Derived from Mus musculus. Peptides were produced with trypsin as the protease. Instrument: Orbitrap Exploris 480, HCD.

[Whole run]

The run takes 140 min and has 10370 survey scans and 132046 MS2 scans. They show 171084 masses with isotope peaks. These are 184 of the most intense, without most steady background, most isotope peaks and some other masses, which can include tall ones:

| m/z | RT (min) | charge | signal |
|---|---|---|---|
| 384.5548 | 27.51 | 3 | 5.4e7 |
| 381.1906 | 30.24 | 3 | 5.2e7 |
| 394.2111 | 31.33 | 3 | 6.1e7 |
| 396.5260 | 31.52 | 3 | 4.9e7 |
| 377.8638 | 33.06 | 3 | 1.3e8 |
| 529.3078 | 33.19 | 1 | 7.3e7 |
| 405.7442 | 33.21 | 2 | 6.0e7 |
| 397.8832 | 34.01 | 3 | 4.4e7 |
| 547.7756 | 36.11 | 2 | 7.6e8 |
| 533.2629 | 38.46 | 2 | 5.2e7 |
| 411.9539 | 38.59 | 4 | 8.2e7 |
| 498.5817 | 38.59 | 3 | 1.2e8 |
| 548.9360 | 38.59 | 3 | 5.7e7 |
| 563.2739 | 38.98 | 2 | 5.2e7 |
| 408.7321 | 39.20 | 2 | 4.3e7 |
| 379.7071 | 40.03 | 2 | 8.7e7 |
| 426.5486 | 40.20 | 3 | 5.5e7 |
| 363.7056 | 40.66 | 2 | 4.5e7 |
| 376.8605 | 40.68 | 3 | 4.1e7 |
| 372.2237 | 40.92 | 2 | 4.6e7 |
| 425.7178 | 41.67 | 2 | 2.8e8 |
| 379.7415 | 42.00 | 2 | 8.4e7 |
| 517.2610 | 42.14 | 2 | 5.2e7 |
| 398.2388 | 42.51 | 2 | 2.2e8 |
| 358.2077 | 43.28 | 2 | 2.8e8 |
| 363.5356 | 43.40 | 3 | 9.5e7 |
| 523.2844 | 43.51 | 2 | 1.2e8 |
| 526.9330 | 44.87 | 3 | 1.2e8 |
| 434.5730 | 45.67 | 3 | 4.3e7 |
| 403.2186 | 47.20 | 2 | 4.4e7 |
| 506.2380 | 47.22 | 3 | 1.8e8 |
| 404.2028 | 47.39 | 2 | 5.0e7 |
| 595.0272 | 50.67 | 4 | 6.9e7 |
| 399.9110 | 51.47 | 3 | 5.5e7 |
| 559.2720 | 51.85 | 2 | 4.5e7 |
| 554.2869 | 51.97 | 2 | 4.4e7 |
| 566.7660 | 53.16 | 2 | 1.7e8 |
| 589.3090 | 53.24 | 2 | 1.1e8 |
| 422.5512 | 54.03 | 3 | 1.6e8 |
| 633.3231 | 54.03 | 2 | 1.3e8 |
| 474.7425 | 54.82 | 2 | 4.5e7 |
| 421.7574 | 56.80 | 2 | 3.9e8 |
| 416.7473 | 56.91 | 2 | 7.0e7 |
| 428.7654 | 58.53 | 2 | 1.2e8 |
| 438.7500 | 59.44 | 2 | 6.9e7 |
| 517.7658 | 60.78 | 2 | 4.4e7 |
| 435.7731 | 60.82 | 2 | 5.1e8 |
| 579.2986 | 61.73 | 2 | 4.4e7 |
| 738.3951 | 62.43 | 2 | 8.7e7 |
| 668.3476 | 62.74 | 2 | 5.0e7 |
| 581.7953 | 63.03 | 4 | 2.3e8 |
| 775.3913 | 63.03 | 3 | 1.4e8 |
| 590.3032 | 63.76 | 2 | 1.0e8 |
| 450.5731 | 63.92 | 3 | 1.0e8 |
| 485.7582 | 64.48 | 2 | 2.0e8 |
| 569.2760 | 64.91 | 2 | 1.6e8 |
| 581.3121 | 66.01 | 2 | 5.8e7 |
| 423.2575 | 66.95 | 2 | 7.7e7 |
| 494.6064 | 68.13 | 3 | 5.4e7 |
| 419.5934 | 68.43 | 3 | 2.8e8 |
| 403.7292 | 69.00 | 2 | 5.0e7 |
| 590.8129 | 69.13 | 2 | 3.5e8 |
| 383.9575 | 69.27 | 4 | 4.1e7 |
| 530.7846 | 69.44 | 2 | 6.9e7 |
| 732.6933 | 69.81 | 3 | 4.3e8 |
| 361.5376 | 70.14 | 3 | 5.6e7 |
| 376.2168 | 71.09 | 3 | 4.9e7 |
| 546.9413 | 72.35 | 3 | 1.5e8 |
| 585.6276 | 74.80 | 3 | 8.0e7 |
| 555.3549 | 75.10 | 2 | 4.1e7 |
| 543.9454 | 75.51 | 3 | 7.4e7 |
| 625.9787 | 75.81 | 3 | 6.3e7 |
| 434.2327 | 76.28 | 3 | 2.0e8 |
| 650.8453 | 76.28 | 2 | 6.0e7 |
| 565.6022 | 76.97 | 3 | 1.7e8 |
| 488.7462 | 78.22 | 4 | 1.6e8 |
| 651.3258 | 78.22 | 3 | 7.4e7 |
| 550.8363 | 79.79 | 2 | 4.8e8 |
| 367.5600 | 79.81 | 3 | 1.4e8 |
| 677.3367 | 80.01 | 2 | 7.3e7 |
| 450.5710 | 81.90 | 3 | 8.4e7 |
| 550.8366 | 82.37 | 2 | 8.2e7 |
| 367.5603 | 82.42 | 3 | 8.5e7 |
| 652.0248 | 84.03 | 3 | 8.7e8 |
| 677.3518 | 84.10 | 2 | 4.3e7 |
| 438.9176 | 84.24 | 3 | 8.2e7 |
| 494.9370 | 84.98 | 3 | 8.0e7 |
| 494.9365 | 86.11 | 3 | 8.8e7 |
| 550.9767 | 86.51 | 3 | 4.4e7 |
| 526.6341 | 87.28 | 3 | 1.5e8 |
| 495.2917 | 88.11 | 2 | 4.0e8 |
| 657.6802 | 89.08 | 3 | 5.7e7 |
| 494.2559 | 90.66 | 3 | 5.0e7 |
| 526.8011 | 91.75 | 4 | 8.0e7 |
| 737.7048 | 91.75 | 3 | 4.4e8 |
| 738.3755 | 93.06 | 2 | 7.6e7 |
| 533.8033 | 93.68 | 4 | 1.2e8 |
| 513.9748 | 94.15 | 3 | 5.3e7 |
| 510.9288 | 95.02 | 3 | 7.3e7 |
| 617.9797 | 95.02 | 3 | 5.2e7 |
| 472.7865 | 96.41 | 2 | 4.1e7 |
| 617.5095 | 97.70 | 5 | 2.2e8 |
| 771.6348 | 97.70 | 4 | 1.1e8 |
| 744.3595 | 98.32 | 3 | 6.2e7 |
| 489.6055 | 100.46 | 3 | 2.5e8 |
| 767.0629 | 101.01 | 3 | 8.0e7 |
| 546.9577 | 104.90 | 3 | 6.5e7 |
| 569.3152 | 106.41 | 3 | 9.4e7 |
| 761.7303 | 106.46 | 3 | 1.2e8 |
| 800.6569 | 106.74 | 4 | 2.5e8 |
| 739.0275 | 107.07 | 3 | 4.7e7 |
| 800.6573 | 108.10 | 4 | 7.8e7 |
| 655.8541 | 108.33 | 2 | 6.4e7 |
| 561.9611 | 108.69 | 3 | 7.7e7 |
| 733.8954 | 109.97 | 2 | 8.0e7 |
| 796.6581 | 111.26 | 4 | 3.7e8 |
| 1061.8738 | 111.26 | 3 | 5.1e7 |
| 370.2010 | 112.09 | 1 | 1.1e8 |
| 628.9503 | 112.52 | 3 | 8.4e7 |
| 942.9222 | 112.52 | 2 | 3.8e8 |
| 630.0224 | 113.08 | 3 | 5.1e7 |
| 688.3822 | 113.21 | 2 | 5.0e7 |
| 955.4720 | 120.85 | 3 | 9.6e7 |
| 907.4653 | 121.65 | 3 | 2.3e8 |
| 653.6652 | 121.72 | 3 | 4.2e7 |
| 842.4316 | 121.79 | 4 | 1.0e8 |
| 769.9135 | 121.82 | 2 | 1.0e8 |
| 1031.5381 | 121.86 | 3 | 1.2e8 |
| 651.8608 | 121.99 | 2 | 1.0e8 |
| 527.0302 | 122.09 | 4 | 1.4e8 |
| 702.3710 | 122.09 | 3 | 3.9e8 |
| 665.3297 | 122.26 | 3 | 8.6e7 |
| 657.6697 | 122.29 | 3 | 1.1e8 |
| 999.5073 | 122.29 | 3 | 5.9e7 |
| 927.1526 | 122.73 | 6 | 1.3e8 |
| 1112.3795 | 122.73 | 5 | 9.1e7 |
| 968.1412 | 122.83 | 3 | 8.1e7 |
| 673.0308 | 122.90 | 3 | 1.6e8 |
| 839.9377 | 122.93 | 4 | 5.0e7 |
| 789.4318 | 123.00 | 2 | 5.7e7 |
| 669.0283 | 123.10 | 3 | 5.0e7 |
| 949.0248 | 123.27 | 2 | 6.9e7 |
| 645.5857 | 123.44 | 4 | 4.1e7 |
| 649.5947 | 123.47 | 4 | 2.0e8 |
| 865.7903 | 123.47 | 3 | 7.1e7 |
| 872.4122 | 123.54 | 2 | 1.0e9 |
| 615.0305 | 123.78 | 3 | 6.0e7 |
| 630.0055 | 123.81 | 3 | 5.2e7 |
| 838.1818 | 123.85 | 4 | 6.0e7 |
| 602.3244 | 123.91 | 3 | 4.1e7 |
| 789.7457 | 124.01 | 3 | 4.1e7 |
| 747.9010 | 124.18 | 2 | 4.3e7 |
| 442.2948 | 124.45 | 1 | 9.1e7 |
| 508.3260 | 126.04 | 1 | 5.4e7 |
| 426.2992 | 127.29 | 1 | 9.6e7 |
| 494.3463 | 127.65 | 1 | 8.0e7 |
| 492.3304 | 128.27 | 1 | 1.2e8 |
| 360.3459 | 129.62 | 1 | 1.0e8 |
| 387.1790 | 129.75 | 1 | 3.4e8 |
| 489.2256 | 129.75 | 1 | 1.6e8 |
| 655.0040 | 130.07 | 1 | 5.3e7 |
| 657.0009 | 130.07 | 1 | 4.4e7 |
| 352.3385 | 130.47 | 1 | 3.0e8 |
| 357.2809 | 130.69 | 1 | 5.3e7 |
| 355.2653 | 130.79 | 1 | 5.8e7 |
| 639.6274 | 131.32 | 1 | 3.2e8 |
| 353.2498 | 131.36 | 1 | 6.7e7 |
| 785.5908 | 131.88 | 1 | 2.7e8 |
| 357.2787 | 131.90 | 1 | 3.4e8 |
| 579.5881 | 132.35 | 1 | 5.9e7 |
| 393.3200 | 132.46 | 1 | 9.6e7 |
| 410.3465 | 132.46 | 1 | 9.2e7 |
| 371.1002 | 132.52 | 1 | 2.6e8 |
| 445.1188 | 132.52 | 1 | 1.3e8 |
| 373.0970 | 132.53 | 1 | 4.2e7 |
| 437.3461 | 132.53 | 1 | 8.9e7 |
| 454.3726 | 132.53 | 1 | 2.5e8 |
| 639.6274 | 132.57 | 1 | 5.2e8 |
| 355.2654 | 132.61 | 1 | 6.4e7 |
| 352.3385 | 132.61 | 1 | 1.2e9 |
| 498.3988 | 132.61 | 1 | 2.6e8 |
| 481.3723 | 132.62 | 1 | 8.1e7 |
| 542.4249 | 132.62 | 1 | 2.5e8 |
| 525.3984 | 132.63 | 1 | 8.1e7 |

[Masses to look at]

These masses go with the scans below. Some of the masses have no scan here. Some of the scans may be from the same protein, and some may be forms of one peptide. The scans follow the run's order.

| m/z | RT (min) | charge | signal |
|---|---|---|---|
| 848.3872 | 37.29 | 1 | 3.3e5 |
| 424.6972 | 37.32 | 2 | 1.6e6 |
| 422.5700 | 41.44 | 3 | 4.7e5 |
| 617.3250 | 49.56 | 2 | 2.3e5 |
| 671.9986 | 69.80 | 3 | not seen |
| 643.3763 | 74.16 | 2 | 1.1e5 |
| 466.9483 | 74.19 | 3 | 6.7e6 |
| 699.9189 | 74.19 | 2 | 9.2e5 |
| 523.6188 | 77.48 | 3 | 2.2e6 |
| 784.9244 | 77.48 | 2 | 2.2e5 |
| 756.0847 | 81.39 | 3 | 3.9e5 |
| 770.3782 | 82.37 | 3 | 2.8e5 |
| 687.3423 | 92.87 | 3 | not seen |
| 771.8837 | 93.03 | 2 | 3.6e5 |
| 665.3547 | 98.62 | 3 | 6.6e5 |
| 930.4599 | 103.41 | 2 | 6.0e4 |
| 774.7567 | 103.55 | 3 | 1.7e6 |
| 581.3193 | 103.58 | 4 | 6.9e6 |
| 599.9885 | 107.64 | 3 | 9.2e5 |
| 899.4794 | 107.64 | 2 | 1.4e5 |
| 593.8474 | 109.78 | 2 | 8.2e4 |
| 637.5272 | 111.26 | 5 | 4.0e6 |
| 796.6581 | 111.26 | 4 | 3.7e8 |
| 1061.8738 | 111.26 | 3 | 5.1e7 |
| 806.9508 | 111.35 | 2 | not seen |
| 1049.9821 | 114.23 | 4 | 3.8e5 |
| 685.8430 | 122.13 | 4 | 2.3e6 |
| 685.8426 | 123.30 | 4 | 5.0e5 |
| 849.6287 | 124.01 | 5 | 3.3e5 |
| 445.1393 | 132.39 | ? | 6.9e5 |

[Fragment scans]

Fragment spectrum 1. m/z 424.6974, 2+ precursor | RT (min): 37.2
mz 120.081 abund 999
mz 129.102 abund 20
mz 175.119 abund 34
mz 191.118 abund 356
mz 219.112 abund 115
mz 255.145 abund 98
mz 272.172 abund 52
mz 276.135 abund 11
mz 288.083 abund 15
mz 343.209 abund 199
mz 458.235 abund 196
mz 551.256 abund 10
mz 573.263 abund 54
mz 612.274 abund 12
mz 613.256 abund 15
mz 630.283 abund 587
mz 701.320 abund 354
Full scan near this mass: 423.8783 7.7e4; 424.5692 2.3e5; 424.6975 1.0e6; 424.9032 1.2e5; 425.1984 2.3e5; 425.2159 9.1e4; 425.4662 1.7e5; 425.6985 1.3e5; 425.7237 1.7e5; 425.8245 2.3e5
What it could be: {"FAGDDAPR": "99%"}
Source protein: Actin, cytoplasmic 2 (Actg1, P63260) (or a close relative)
Fragment ions:
y1: 175.119
y2: 272.172
y3: 343.209
y4: 458.235
y5: 573.263
y6: 630.283
y7: 701.320
b2: 219.112
b3: 276.135
y2-NH3: 255.145
y6-H2O: 612.274
y6-NH3: 613.256
a2: 191.118
int GDD: 288.083
immonium F: 120.081

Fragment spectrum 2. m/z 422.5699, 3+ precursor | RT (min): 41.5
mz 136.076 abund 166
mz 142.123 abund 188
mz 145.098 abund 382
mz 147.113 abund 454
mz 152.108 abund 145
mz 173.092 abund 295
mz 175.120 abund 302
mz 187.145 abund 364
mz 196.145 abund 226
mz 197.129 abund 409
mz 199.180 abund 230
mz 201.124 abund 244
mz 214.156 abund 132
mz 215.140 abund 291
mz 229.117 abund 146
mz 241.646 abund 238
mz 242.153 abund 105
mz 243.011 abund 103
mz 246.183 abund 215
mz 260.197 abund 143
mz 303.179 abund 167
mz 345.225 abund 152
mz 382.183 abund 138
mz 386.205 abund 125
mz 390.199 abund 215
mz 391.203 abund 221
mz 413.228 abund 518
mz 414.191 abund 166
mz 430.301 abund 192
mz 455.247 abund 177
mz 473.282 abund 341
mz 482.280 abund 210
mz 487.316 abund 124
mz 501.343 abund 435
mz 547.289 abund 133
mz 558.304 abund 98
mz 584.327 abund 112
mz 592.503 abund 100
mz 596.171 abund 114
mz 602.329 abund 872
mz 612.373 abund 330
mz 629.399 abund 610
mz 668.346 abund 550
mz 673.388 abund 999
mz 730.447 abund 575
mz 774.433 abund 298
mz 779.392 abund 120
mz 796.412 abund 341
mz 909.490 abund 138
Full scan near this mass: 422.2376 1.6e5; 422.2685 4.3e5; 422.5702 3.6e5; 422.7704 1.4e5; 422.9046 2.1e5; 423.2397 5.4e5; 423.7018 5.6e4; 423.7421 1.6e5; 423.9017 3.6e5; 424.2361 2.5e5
What it could be: {"KDIIQGEHLGR": "99%"}
Source protein: Tyrosine-protein kinase JAK1 (Jak1, P52332)
Fragment ions:
y1: 175.120
y3: 345.225
y4: 482.280
y4++: 241.646
y6: 668.346
y7: 796.412
y8: 909.490
y8++: 455.247
y7-NH3: 779.392
y7-NH3++: 390.199

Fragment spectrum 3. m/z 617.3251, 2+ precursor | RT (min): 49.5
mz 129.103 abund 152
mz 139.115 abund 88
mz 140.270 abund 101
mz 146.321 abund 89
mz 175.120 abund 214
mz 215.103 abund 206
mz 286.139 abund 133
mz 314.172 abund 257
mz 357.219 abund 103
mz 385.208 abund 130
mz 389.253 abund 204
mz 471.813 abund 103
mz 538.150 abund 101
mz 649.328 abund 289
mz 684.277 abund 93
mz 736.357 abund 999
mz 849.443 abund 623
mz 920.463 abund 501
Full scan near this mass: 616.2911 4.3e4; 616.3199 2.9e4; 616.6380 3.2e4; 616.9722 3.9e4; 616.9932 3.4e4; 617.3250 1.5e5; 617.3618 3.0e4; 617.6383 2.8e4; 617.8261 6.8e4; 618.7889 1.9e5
What it could be: {"VDVAISTSAQSR": "99%"}
Source protein: COMM domain-containing protein 5 (Commd5, Q8R395)
Fragment ions:
y1: 175.120
y6: 649.328
y7: 736.357
y8: 849.443
b2: 215.103
b3: 314.172
b4: 385.208
int DVA: 286.139

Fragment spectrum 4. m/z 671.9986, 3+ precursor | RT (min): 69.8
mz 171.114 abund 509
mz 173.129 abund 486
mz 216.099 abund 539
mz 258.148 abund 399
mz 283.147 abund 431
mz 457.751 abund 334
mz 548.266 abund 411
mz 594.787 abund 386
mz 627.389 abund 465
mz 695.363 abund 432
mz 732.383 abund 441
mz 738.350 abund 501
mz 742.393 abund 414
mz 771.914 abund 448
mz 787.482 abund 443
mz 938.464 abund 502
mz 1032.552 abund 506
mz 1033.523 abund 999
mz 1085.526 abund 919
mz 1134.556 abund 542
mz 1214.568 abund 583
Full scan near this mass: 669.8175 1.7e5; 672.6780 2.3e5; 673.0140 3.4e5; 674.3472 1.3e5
What it could be: unknown

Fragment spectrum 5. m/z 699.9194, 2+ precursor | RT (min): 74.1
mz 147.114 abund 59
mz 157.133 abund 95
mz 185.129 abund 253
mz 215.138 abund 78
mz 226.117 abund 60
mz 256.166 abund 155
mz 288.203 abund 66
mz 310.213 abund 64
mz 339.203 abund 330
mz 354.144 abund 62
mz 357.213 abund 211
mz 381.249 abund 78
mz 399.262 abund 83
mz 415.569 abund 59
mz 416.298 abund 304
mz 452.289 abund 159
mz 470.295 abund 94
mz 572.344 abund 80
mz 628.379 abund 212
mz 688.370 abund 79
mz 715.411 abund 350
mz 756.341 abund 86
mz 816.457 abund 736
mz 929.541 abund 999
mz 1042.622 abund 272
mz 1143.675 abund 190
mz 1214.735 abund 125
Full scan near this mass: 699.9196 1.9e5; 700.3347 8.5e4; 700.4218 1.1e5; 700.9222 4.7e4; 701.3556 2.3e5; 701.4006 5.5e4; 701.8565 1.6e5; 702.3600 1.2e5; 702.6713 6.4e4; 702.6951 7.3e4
What it could be: {"IAATILTSPDLRK": "99%"}
Source protein: Aspartate aminotransferase, mitochondrial (Got2, P05202)
Fragment ions:
y1: 147.114
y3: 416.298
y5: 628.379
y6: 715.411
y7: 816.457
y8: 929.541
y9: 1042.622
y10: 1143.675
y10++: 572.344
b2: 185.129
b3: 256.166
b4: 357.213
b5: 470.295
b4-H2O: 339.203
b5-H2O: 452.289
a2: 157.133
int TI: 215.138
int ATIL: 399.262

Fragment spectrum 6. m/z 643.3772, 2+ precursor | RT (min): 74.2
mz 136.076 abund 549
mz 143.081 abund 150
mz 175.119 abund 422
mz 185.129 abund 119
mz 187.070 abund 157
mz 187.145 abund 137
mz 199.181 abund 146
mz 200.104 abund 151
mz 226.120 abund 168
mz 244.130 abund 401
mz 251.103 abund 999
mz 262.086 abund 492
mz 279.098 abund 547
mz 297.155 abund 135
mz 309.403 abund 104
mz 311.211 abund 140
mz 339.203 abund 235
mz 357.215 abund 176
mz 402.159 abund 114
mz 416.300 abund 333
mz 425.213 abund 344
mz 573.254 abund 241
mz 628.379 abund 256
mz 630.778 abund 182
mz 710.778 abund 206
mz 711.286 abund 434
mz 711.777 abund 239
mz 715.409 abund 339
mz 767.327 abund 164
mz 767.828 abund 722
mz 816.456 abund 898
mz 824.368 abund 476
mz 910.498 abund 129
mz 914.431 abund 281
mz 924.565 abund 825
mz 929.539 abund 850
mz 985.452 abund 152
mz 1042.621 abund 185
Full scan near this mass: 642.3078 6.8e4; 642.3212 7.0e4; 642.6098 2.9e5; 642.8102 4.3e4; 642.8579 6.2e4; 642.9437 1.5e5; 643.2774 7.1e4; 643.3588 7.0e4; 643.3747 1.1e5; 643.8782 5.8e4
Compared with scan 5, this peptide measures about 113.08 Da lighter. Shared peaks include that scan's y3, y5, y6, y7, y8 and y9. Shifted by that mass: scan 5's b3 to 143.081 (b2 here), b4 to 244.130 (b3 here), b5 to 357.215 (b4 here).
What it could be: {"AATILTSPDLRK": "99%"}
Source protein: Aspartate aminotransferase, mitochondrial (Got2, P05202)
Fragment ions:
y3: 416.300
y5: 628.379
y6: 715.409
y7: 816.456
y8: 929.539
y9: 1042.621
b2: 143.081
b3: 244.130
b4: 357.215
b3-H2O: 226.120
b4-H2O: 339.203

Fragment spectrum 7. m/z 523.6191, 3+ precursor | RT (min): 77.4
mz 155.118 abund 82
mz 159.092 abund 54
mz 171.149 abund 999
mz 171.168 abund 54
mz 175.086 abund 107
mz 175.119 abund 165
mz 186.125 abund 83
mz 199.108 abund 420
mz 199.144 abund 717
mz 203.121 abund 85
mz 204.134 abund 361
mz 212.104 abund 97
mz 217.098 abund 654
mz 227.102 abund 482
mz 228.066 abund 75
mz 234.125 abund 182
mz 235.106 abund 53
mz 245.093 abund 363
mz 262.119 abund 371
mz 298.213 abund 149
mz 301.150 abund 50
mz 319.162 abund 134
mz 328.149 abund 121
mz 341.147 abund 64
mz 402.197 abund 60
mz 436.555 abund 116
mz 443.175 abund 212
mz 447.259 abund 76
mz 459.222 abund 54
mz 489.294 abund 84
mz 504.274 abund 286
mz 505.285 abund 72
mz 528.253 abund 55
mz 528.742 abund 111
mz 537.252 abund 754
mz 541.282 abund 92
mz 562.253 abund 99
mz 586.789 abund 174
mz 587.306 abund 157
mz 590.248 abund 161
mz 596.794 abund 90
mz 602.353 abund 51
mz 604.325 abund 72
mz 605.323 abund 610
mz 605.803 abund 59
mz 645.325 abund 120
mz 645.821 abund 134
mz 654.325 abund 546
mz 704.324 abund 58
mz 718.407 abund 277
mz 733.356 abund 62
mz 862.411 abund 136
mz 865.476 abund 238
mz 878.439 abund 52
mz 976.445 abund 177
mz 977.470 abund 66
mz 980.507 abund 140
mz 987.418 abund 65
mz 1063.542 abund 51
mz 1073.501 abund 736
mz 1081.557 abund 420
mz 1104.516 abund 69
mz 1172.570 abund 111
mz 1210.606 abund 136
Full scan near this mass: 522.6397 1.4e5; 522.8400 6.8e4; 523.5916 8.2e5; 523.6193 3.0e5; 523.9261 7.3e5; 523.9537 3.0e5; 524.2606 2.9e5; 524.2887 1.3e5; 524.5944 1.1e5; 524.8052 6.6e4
What it could be: {"VVVVVPNEEDWKR": "99%"}
Source protein: Heterogeneous nuclear ribonucleoprotein U-like protein 2 (Hnrnpul2, Q00PI9)
Fragment ions:
y1: 175.119
y3: 489.294
y4: 604.325
y5: 733.356
y6: 862.411
y7: 976.445
y8: 1073.501
y8++: 537.252
y9: 1172.570
y9++: 586.789
b2: 199.144
b3: 298.213
y8-H2O++: 528.253
y8-NH3++: 528.742
b10-NH3: 1063.542
a2: 171.149
int PNE: 341.147
immonium W: 159.092
Probable second peptide in the scan: FNPETDFLTGKDGK (3+), giving y2 204.134, b2 262.119, y3 319.162, y4 447.259, y5 504.274, y6 605.323, y7 718.407, y8 865.476, y9 980.507, y10 1081.557

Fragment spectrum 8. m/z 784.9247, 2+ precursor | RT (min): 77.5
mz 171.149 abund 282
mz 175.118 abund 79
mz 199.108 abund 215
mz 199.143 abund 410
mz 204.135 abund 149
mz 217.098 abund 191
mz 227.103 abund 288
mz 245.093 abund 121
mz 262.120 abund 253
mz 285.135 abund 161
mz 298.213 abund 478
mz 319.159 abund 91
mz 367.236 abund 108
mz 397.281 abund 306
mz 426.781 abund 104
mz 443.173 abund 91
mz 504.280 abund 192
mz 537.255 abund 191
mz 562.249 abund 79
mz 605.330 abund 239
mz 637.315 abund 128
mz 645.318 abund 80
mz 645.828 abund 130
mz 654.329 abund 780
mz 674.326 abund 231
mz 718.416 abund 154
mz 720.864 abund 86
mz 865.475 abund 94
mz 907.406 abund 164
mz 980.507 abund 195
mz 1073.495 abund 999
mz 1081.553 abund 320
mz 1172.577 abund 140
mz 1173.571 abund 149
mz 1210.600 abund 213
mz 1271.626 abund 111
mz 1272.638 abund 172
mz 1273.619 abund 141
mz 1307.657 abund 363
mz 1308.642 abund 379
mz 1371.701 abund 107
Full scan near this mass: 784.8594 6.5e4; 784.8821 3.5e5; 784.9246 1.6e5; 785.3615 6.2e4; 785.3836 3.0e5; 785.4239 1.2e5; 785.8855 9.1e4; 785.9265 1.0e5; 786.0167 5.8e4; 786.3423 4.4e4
The same neutral mass as scan 7, at another charge and at about the same time. Recurring here: that scan's b2, b3, y1, y8, y8++ and y9.
What it could be: {"VVVVVPNEEDWKR": "90%"}
Source protein: Heterogeneous nuclear ribonucleoprotein U-like protein 2 (Hnrnpul2, Q00PI9)
Fragment ions:
y1: 175.118
y8: 1073.495
y8++: 537.255
y9: 1172.577
y10: 1271.626
b2: 199.143
b3: 298.213
b4: 397.281
a2: 171.149
y9 M+1: 1173.571
y10 M+1: 1272.638
Probable second peptide in the scan: FNPETDFLTGKDGK (2+), giving y2 204.135, b2 262.120, y3 319.159, y5 504.280, y8 865.475, y9 980.507, y10 1081.553, y11 1210.600

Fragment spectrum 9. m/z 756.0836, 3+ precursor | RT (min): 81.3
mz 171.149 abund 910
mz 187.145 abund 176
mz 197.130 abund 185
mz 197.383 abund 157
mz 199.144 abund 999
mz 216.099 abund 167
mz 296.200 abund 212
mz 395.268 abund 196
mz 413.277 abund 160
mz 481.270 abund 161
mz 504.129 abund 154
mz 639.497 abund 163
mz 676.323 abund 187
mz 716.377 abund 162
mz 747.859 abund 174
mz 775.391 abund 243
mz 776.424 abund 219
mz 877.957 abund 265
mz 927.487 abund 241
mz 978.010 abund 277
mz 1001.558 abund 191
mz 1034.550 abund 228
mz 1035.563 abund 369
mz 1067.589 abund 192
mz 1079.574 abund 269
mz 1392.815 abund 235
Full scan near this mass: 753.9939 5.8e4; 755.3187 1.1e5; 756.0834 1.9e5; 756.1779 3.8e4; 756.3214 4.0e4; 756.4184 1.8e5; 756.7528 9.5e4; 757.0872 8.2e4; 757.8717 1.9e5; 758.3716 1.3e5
What it could be: {"VVLTVSSGGQHTVLLVKDQAQS": "90%"}
Source protein: Regulator of chromosome condensation (Rcc1, Q8VE37)
Fragment ions:
y6: 676.323
y7: 775.391
y9: 1001.558
y17++: 877.957
y18++: 927.487
y19++: 978.010
y20++: 1034.550
b2: 199.144
b4: 413.277
y2-H2O: 216.099
b4-H2O: 395.268
a2: 171.149

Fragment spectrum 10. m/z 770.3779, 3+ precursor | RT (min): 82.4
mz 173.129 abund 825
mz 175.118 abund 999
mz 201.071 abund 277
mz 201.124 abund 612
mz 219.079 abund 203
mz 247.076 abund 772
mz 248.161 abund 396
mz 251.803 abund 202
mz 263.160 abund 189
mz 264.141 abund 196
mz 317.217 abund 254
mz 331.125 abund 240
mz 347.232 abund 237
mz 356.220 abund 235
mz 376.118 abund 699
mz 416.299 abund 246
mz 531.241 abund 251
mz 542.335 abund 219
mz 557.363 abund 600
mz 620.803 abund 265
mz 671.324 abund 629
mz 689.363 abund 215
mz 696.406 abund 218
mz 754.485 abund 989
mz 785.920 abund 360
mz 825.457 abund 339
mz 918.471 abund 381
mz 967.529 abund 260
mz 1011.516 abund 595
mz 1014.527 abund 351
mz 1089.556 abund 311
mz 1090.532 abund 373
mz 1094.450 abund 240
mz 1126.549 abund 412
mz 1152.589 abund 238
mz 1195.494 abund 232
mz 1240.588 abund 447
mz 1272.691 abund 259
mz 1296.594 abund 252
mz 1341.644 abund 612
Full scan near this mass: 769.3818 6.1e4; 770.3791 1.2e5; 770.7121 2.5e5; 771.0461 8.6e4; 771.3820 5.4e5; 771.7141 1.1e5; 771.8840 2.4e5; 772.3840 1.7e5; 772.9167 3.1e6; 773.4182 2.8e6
What it could be: {"MDEVTYGELEKEEAQPIVTK": "90%"}
Source protein: Heterogeneous nuclear ribonucleoprotein U-like protein 2 (Hnrnpul2, Q00PI9)
Fragment ions:
y2: 248.161
y3: 347.232
y5: 557.363
y9: 1014.527
y14++: 785.920
y17++: 967.529
y19++: 1089.556
b2: 247.076
b3: 376.118
a2: 219.079

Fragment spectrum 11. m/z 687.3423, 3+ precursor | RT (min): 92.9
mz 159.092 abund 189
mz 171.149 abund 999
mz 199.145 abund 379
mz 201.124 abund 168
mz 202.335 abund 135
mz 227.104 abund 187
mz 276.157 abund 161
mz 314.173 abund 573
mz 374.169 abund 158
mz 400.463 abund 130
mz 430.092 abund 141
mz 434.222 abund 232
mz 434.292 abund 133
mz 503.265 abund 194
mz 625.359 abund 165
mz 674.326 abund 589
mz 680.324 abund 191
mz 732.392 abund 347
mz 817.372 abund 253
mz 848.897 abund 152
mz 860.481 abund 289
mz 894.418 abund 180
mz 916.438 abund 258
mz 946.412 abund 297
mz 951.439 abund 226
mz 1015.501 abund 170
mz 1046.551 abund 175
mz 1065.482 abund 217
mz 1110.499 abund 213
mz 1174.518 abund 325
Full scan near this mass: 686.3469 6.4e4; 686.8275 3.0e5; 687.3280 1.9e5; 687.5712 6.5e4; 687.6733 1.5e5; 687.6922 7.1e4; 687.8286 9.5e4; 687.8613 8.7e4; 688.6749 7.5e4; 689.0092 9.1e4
What it could be: {"APITELLEQNGGYGNSGPSR": "90%"}
Source protein: Cyclin-G-associated kinase (Gak, Q99KY4)
Fragment ions:
y5: 503.265
y7: 674.326
y9: 894.418
y10: 951.439
y11: 1065.482
b6: 625.359

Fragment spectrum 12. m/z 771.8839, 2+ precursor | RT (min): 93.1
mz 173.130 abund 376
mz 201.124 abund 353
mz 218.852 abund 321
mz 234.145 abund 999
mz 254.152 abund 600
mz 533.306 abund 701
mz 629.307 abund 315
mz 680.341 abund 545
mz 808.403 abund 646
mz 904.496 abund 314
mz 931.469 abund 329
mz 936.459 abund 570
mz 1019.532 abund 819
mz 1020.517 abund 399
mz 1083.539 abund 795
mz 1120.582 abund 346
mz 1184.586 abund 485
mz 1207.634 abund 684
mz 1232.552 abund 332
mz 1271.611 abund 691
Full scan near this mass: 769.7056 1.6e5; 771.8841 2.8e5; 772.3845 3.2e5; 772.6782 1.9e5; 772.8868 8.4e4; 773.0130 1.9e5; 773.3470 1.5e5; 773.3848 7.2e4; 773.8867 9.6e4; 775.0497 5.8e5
What it could be: {"ASLSTFQQM[Oxidation]WISK": "99%"}
Source protein: Actin, cytoplasmic 2 (Actg1, P63260) (or a close relative)
Fragment ions:
y2: 234.145
y4: 533.306
y5: 680.341
y6: 808.403
y7: 936.459
y8: 1083.539
y9: 1184.586
y10: 1271.611
y8-CH4SO: 1019.532
y9-CH4SO: 1120.582
b3-H2O: 254.152
int SL-CO: 173.130
int SL: 201.124

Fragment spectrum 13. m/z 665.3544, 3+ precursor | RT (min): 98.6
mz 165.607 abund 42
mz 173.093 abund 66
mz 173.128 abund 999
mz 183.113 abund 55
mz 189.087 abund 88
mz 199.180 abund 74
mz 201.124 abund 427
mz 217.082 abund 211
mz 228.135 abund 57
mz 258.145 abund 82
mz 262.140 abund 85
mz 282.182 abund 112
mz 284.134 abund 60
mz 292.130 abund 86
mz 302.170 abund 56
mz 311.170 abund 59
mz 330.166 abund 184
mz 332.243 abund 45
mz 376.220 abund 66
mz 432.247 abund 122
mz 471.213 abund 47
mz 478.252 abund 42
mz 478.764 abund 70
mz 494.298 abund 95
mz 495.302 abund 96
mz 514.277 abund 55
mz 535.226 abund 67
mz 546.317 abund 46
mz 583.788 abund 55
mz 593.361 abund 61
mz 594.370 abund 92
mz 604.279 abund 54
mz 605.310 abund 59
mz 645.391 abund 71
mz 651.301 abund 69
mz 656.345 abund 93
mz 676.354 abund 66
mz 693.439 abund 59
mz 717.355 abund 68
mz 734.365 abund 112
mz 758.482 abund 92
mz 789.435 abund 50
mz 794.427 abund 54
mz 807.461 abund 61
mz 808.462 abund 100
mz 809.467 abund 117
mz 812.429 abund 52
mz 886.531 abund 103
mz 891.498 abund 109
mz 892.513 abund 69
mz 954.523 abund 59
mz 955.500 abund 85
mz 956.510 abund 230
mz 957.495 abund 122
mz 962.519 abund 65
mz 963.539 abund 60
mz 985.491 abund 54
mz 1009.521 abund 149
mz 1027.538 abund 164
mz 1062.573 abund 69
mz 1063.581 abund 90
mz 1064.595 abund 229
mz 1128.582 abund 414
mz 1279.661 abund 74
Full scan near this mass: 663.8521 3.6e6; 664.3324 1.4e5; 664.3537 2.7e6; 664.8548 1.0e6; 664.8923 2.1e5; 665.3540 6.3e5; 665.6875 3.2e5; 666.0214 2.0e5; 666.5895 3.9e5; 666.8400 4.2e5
What it could be: {"ISVAGVTSGNVGYLAHAIHQ": "90%"}
Source protein: Aspartate aminotransferase, mitochondrial (Got2, P05202)
Fragment ions:
y2: 284.134
y5: 605.310
y6: 676.354
y7: 789.435
y9: 1009.521
y12: 1279.661
y14++: 734.365
y16++: 812.429
b2: 201.124
y6-NH3++: 330.166
b2-H2O: 183.113
b3-H2O: 282.182
a2: 173.128
int VAG: 228.135
int SVA: 258.145

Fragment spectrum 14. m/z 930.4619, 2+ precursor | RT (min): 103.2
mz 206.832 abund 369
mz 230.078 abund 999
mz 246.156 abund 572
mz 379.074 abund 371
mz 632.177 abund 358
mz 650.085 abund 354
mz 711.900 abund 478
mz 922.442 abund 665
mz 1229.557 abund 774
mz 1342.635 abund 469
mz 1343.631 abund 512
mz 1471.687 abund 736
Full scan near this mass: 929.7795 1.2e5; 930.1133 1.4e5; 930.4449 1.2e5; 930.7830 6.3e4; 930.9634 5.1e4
What it could be: {"IFKELNSYEDFLDAR": "90%"}
Source protein: Leucyl-cystinyl aminopeptidase (Lnpep, Q8C129)
Fragment ions:
y2: 246.156
y10: 1229.557
y11: 1342.635
y12: 1471.687
y11 M+1: 1343.631

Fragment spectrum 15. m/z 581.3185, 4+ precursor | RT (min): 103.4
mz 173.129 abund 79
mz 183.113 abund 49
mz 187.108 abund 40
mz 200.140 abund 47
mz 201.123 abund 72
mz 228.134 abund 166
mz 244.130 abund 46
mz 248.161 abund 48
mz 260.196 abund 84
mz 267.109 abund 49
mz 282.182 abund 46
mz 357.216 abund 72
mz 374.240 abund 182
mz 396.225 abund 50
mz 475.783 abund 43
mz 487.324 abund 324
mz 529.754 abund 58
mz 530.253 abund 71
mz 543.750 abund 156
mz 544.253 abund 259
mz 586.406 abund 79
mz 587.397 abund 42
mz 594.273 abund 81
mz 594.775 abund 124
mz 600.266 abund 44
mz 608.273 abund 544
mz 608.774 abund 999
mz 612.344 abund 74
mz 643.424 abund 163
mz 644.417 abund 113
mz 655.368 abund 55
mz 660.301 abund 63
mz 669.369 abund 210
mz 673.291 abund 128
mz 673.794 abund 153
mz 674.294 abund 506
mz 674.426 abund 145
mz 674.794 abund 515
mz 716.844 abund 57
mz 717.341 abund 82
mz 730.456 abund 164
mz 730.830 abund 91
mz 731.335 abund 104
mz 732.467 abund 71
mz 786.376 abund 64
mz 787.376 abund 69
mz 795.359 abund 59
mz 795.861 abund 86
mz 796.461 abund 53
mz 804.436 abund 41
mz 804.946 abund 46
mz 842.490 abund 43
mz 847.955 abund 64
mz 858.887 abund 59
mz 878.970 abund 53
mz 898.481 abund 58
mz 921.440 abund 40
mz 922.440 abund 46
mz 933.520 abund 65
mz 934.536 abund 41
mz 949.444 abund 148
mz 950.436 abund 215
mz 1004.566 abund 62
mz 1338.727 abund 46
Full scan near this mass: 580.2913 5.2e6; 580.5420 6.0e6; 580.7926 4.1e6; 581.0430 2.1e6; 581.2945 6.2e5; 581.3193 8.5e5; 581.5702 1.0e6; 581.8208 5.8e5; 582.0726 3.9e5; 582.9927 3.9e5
Compared with scan 13, this peptide measures about 328.20 Da heavier. Shared peaks include scan 13's b2. Shifted by that mass, divided by the ion's charge: scan 13's y2 to 612.344 (y5 here), y5 to 933.520 (y8 here), y6 to 1004.566 (y9 here), y14++ to 898.481 (y17++ here).
What it could be: {"ISVAGVTSGNVGYLAHAIHQVTK": "90%"}
Source protein: Aspartate aminotransferase, mitochondrial (Got2, P05202)
Fragment ions:
y2: 248.161
y5: 612.344
y7: 796.461
y8: 933.520
y9: 1004.566
y12++: 669.369
y15++: 804.436
y16++: 847.955
y17++: 898.481
b2: 201.123
b2-H2O: 183.113
b3-H2O: 282.182
a2: 173.129
Probable second peptide in the scan: TREGNDLYHEMIESGVINLK (4+), giving y2 260.196, y3 374.240, y4 487.324, b6 673.291, b7 786.376

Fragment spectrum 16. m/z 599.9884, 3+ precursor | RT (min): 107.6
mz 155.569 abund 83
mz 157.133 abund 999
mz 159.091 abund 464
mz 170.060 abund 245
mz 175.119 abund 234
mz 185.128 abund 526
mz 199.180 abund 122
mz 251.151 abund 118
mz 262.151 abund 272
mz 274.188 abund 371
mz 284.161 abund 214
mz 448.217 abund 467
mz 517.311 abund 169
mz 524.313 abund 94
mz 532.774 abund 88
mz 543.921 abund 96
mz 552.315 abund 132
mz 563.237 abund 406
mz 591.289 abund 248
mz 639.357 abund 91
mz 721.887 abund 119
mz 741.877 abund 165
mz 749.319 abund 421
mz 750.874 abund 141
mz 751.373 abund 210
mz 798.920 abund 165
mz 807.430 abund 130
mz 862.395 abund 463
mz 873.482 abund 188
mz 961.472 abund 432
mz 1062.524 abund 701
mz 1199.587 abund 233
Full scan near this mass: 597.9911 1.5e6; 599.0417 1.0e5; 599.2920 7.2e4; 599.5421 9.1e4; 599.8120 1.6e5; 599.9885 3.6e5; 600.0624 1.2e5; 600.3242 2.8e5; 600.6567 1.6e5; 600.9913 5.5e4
What it could be: {"ALLSTLHTVLWDGESR": "99%"}
Source protein: Cyclin-G-associated kinase (Gak, Q99KY4)
Fragment ions:
y1: 175.119
y2: 262.151
y4: 448.217
y5: 563.237
y6: 749.319
y7: 862.395
y8: 961.472
y9: 1062.524
y10: 1199.587
y13++: 750.874
y14++: 807.430
b2: 185.128
y10-H2O++: 591.289
y13-H2O++: 741.877
a2: 157.133
int LH: 251.151
immonium W: 159.091
y13++ M+1: 751.373

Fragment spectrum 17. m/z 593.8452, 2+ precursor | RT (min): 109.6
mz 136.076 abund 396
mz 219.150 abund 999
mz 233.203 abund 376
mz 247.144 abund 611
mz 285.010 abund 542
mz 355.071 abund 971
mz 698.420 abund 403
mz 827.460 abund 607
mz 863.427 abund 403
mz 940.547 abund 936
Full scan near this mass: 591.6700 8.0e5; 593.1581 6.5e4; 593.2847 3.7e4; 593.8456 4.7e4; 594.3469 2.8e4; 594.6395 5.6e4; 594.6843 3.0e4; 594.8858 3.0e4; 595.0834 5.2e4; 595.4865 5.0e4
What it could be: {"FVIEVDVIPR": "90%"}
Source protein: Sterile alpha motif domain-containing protein 9-like (Samd9l, Q69Z37)
Fragment ions:
y6: 698.420
y7: 827.460
y8: 940.547
b2: 247.144
a2: 219.150

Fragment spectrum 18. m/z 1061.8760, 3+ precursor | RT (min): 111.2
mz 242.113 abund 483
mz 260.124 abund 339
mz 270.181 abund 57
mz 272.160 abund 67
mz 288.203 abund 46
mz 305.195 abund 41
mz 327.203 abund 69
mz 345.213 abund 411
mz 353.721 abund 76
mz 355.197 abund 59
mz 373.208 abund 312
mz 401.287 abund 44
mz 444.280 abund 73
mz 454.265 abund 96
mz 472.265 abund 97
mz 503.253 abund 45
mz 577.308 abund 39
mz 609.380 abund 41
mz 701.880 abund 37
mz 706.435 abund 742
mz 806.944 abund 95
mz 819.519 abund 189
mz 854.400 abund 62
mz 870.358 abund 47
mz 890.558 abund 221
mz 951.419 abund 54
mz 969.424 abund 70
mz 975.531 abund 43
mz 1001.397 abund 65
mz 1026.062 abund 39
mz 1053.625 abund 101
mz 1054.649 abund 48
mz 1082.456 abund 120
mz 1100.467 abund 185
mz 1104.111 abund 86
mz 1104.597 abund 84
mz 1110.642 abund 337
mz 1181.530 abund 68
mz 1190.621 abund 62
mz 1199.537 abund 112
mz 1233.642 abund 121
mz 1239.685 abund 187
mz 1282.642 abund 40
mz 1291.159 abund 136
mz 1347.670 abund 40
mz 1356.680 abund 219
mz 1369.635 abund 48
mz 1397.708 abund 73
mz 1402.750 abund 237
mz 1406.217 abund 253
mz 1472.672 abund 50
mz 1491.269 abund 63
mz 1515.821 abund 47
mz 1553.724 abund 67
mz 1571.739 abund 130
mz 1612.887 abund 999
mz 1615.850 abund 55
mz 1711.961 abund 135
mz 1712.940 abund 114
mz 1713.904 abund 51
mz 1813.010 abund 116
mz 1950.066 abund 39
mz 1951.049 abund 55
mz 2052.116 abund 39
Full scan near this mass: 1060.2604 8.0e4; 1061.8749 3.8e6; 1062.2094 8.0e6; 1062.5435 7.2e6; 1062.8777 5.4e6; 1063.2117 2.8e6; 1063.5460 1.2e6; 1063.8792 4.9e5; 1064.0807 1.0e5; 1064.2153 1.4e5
What it could be: {"TTGIVMDSGDGVTHTVPIYEGYALPHAILR": "99%"}
Source protein: Actin, cytoplasmic 2 (Actg1, P63260) (or a close relative)
Fragment ions:
y2: 288.203
y3: 401.287
y5: 609.380
y5++: 305.195
y6: 706.435
y6++: 353.721
y7: 819.519
y8: 890.558
y9: 1053.625
y10: 1110.642
y11: 1239.685
y12: 1402.750
y12++: 701.880
y13: 1515.821
y14: 1612.887
y14++: 806.944
y15: 1711.961
y16: 1813.010
y17: 1950.066
y17++: 975.531
y18++: 1026.062
y20++: 1104.111
y23++: 1233.642
y24++: 1291.159
y25++: 1356.680
y26++: 1406.217
y28++: 1491.269
b3: 260.124
b4: 373.208
b15: 1472.672
b16: 1571.739
y6-NH3++: 345.213
y24-NH3++: 1282.642
y26-NH3++: 1397.708
b3-H2O: 242.113
b4-H2O: 355.197
b5-H2O: 454.265
b16-H2O: 1553.724
int GIV: 270.181
int TGI: 272.160
int PIYE: 503.253

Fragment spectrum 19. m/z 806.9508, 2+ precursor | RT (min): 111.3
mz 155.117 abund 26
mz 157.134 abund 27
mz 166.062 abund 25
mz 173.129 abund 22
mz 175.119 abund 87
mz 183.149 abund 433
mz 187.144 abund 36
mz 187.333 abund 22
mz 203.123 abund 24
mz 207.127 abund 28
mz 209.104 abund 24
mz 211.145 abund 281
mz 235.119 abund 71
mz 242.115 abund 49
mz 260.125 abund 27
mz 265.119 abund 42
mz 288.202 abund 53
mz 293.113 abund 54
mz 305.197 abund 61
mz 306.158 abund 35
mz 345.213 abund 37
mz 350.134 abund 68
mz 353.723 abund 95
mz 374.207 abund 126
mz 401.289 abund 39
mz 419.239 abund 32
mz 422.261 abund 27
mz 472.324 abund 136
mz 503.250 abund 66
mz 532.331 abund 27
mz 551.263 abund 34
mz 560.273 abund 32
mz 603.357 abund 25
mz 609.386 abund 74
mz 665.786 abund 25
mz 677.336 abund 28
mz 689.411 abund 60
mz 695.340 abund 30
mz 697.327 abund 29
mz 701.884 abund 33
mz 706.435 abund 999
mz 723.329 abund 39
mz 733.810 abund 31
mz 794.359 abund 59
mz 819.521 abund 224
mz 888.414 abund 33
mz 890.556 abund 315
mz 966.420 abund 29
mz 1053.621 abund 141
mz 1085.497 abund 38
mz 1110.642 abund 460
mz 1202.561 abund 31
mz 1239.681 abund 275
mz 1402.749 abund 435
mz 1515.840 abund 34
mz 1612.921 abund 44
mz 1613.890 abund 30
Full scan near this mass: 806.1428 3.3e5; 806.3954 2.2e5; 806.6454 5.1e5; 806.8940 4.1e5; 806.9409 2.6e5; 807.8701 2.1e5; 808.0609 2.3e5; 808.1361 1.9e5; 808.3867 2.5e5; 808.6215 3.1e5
Against scan 18, the neutral mass is about 1570.72 Da lighter. Recurring here: that scan's y7, y8, y9, y10, y11, y12, y12++ and y13.
What it could be: {"PIYEGYALPHAILR": "90%"}
Source protein: Actin, cytoplasmic 2 (Actg1, P63260) (or a close relative)
Fragment ions:
y1: 175.119
y2: 288.202
y3: 401.289
y4: 472.324
y5: 609.386
y6: 706.435
y7: 819.521
y8: 890.556
y9: 1053.621
y10: 1110.642
y11: 1239.681
y12: 1402.749
y12++: 701.884
y13: 1515.840
b2: 211.145
b3: 374.207
b4: 503.250
b5: 560.273
b6: 723.329
y6-NH3: 689.411
a2: 183.149
a6: 695.340
int HA: 209.104
int PH: 235.119
int YE-CO: 265.119
int YE: 293.113
int PHA: 306.158
int YEG: 350.134
int ALPH: 419.239

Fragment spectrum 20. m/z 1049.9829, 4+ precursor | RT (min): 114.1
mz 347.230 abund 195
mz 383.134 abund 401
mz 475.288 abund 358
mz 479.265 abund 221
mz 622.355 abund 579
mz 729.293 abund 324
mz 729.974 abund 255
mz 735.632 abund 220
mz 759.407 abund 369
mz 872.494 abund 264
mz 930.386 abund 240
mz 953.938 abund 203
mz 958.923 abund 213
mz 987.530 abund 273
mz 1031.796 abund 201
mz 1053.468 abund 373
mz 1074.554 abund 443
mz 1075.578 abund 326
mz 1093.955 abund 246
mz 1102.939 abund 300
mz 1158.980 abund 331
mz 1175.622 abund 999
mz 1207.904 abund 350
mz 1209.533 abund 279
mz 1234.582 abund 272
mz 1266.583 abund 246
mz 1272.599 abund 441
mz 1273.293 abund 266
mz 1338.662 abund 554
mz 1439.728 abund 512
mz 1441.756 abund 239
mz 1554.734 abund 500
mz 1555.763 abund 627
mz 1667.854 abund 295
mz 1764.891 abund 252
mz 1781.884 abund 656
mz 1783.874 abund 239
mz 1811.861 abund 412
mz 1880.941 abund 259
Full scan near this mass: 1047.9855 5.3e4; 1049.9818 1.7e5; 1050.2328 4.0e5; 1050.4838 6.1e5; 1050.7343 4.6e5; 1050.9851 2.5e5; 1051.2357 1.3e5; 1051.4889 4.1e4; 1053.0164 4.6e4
What it could be: {"SKS[Phospho]PPPPEEEAKDEEEDQTLVNLDTYTSDLHFQISK": "80%", "S[Phospho]KSPPPPEEEAKDEEEDQTLVNLDTYTSDLHFQISK": "15%"}
Positional isomers that this scan does not fully resolve.
Source protein: Heterogeneous nuclear ribonucleoprotein U-like protein 2 (Hnrnpul2, Q00PI9)
Fragment ions for the leading candidate:
y3: 347.230
y4: 475.288
y5: 622.355
y6: 759.407
y7: 872.494
y8: 987.530
y9: 1074.554
y10: 1175.622
y11: 1338.662
y12: 1439.728
y13: 1554.734
y14: 1667.854
y15: 1781.884
y16: 1880.941
b3: 383.134
b16++: 930.386
b20++: 1158.980
b5-H3PO4: 479.265
b19-H3PO4++: 1053.468
b19-NH3++: 1093.955

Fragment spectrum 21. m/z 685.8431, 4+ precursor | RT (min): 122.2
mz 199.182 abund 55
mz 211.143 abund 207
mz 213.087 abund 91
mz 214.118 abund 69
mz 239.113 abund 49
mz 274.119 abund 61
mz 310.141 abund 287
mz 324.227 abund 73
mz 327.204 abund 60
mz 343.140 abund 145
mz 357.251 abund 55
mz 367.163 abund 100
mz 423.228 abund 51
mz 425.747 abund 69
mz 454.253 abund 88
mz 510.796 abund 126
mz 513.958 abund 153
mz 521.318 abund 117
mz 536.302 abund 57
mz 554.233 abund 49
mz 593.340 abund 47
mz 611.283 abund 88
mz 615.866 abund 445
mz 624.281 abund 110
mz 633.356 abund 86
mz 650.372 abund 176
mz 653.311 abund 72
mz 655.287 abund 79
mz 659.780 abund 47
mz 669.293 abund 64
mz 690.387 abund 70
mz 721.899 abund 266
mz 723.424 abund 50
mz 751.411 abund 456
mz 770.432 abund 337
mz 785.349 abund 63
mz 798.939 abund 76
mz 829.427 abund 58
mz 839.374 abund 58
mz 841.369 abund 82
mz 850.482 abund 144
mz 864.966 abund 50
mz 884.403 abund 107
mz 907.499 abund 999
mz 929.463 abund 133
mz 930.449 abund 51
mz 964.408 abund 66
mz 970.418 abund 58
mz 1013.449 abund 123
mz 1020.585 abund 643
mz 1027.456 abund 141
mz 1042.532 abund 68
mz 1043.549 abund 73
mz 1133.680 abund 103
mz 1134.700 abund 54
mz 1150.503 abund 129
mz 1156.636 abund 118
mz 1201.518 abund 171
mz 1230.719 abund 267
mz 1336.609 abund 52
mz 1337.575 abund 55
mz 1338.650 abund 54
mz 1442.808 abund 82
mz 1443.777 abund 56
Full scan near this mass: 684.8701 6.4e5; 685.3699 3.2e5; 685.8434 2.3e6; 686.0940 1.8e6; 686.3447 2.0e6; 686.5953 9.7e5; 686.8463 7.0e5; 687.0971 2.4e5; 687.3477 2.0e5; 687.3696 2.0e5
What it could be: {"SSWWTHVEMGPPDPILGVTEAFKR": "99%"}
Source protein: Aspartate aminotransferase, mitochondrial (Got2, P05202)
Fragment ions:
y4: 521.318
y5: 650.372
y6: 751.411
y7: 850.482
y7++: 425.747
y8: 907.499
y8++: 454.253
y9: 1020.585
y9++: 510.796
y10: 1133.680
y11: 1230.719
y11++: 615.866
y13: 1442.808
y13++: 721.899
y14++: 770.432
y14+++: 513.958
y15++: 798.939
b6: 785.349
b7: 884.403
b8: 1013.449
b10: 1201.518
b3-H2O: 343.140
int PI: 211.143
int PD: 213.087
int TH: 239.113
int SW: 274.119
int PPD: 310.141
int PIL: 324.227
int GPPD: 367.163

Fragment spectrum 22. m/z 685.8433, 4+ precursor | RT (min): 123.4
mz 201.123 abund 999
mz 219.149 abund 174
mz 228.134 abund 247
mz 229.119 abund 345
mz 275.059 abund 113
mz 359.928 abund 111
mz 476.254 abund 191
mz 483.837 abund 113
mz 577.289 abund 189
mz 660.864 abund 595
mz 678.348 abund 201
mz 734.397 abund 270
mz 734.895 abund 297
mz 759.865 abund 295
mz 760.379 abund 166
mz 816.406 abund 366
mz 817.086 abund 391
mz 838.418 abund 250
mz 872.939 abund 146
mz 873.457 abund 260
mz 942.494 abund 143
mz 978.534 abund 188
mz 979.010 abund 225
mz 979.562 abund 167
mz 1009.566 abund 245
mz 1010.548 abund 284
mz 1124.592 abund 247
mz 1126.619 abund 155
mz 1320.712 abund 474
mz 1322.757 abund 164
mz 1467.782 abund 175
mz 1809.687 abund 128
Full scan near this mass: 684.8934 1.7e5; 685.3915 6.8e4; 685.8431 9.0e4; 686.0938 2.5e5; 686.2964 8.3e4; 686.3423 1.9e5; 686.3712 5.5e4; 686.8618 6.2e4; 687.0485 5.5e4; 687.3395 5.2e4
What it could be: {"DLTDYLM[Oxidation]KILTERGYSFTTTAER": "90%"}
Source protein: Actin, cytoplasmic 2 (Actg1, P63260) (or a close relative)
Fragment ions:
y4: 476.254
y5: 577.289
y6: 678.348
y13++: 759.865
y14++: 816.406
y15++: 872.939
b2: 229.119
a2: 201.123

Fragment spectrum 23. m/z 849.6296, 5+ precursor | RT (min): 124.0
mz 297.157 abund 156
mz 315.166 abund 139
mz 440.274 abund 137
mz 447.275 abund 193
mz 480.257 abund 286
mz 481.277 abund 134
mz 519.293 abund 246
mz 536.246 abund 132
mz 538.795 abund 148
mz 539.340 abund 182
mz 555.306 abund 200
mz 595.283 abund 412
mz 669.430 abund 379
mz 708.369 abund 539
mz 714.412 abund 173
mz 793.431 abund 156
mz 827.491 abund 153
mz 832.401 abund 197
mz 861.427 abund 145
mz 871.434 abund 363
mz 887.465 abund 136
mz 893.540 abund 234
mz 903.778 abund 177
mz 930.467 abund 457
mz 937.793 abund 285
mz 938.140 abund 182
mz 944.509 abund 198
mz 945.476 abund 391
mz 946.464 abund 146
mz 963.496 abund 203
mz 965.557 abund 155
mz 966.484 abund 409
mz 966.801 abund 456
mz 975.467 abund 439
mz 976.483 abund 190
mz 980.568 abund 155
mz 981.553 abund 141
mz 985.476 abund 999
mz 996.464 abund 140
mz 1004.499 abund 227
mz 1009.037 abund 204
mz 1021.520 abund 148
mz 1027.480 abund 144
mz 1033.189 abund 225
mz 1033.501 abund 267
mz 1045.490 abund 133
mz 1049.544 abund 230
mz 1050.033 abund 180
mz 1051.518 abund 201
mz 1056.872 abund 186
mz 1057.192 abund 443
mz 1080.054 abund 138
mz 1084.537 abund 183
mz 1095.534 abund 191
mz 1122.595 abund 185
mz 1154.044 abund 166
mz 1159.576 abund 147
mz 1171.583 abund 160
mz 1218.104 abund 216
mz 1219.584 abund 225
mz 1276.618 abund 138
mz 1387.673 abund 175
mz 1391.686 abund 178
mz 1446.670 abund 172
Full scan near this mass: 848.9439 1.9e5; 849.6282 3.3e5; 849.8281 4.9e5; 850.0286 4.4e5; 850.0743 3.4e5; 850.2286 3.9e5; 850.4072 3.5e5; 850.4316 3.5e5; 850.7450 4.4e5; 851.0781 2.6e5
What it could be: {"YSVWIGGSILASLSTFQQM[Oxidation]WISKQEYDESGPSIVHRK": "90%"}
Source protein: Actin, cytoplasmic 2 (Actg1, P63260) (or a close relative)
Fragment ions:
y3: 440.274
y4: 539.340
y8: 893.540
y8++: 447.275
y9: 980.568
y10++: 555.306
y12: 1387.673
y16++: 930.467
y18++: 1080.054
y22+++: 903.778
y24+++: 966.484
y26+++: 1033.189
y27+++: 1056.872
b4: 536.246
b9: 963.496
b8-H2O: 832.401
b9-H2O: 945.476
int IGGS: 315.166

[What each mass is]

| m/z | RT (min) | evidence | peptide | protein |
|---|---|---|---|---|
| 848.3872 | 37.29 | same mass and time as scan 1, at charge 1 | FAGDDAPR | Actg1 (or a close relative) |
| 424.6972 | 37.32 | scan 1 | FAGDDAPR | Actg1 (or a close relative) |
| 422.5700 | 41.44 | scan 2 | KDIIQGEHLGR | Jak1 |
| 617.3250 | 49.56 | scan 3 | VDVAISTSAQSR | Commd5 |
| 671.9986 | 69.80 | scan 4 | unassigned | - |
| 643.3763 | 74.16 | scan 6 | AATILTSPDLRK | Got2 |
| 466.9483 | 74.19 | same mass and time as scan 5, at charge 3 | IAATILTSPDLRK | Got2 |
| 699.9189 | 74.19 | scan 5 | IAATILTSPDLRK | Got2 |
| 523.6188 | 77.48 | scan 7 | VVVVVPNEEDWKR | Hnrnpul2 |
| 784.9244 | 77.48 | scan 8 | VVVVVPNEEDWKR | Hnrnpul2 |
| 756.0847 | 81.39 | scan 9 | VVLTVSSGGQHTVLLVKDQAQS | Rcc1 |
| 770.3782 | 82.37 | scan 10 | MDEVTYGELEKEEAQPIVTK | Hnrnpul2 |
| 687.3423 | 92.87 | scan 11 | APITELLEQNGGYGNSGPSR | Gak |
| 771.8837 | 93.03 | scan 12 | ASLSTFQQM[Oxidation]WISK | Actg1 (or a close relative) |
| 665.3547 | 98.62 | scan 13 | ISVAGVTSGNVGYLAHAIHQ | Got2 |
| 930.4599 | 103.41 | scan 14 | IFKELNSYEDFLDAR | Lnpep |
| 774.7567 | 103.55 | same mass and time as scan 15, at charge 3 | ISVAGVTSGNVGYLAHAIHQVTK | Got2 |
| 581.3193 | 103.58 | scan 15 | ISVAGVTSGNVGYLAHAIHQVTK | Got2 |
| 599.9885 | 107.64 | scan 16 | ALLSTLHTVLWDGESR | Gak |
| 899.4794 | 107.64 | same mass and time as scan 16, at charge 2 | ALLSTLHTVLWDGESR | Gak |
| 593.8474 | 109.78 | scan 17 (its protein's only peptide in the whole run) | FVIEVDVIPR | Samd9l (rests on one peptide) |
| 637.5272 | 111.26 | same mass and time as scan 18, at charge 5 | TTGIVMDSGDGVTHTVPIYEGYALPHAILR | Actg1 (or a close relative) |
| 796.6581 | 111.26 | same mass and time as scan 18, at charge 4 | TTGIVMDSGDGVTHTVPIYEGYALPHAILR | Actg1 (or a close relative) |
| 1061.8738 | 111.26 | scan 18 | TTGIVMDSGDGVTHTVPIYEGYALPHAILR | Actg1 (or a close relative) |
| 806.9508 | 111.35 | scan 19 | PIYEGYALPHAILR | Actg1 (or a close relative) |
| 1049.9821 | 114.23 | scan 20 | SKS[Phospho]PPPPEEEAKDEEEDQTLVNLDTYTSDLHFQISK (site uncertain) | Hnrnpul2 |
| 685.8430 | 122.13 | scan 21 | SSWWTHVEMGPPDPILGVTEAFKR | Got2 |
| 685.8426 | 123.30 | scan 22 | DLTDYLM[Oxidation]KILTERGYSFTTTAER | Actg1 (or a close relative) |
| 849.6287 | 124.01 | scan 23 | YSVWIGGSILASLSTFQQM[Oxidation]WISKQEYDESGPSIVHRK | Actg1 (or a close relative) |
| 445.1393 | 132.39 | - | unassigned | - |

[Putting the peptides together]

- Scans 1, 12, 18, 19, 22 and 23: 6 peptides of Actin, cytoplasmic 2 (Actg1, P63260). These scans cover residues 21-28, 148-177, 184-206 and 337-373 of its 375 residues. Each could also come from a close relative.
- Scans 5, 6, 13, 15 and 21: 5 peptides of Aspartate aminotransferase, mitochondrial (Got2, P05202). These scans cover residues 30-53, 326-338 and 408-430 of its 430 residues.
- Scans 7, 8, 10 and 20: 3 peptides of Heterogeneous nuclear ribonucleoprotein U-like protein 2 (Hnrnpul2, Q00PI9). These scans cover residues 224-259, 557-569 and 603-622 of its 745 residues.
- Scans 11 and 16: 2 peptides of Cyclin-G-associated kinase (Gak, Q99KY4). These scans cover residues 326-345 and 1227-1242 of its 1305 residues.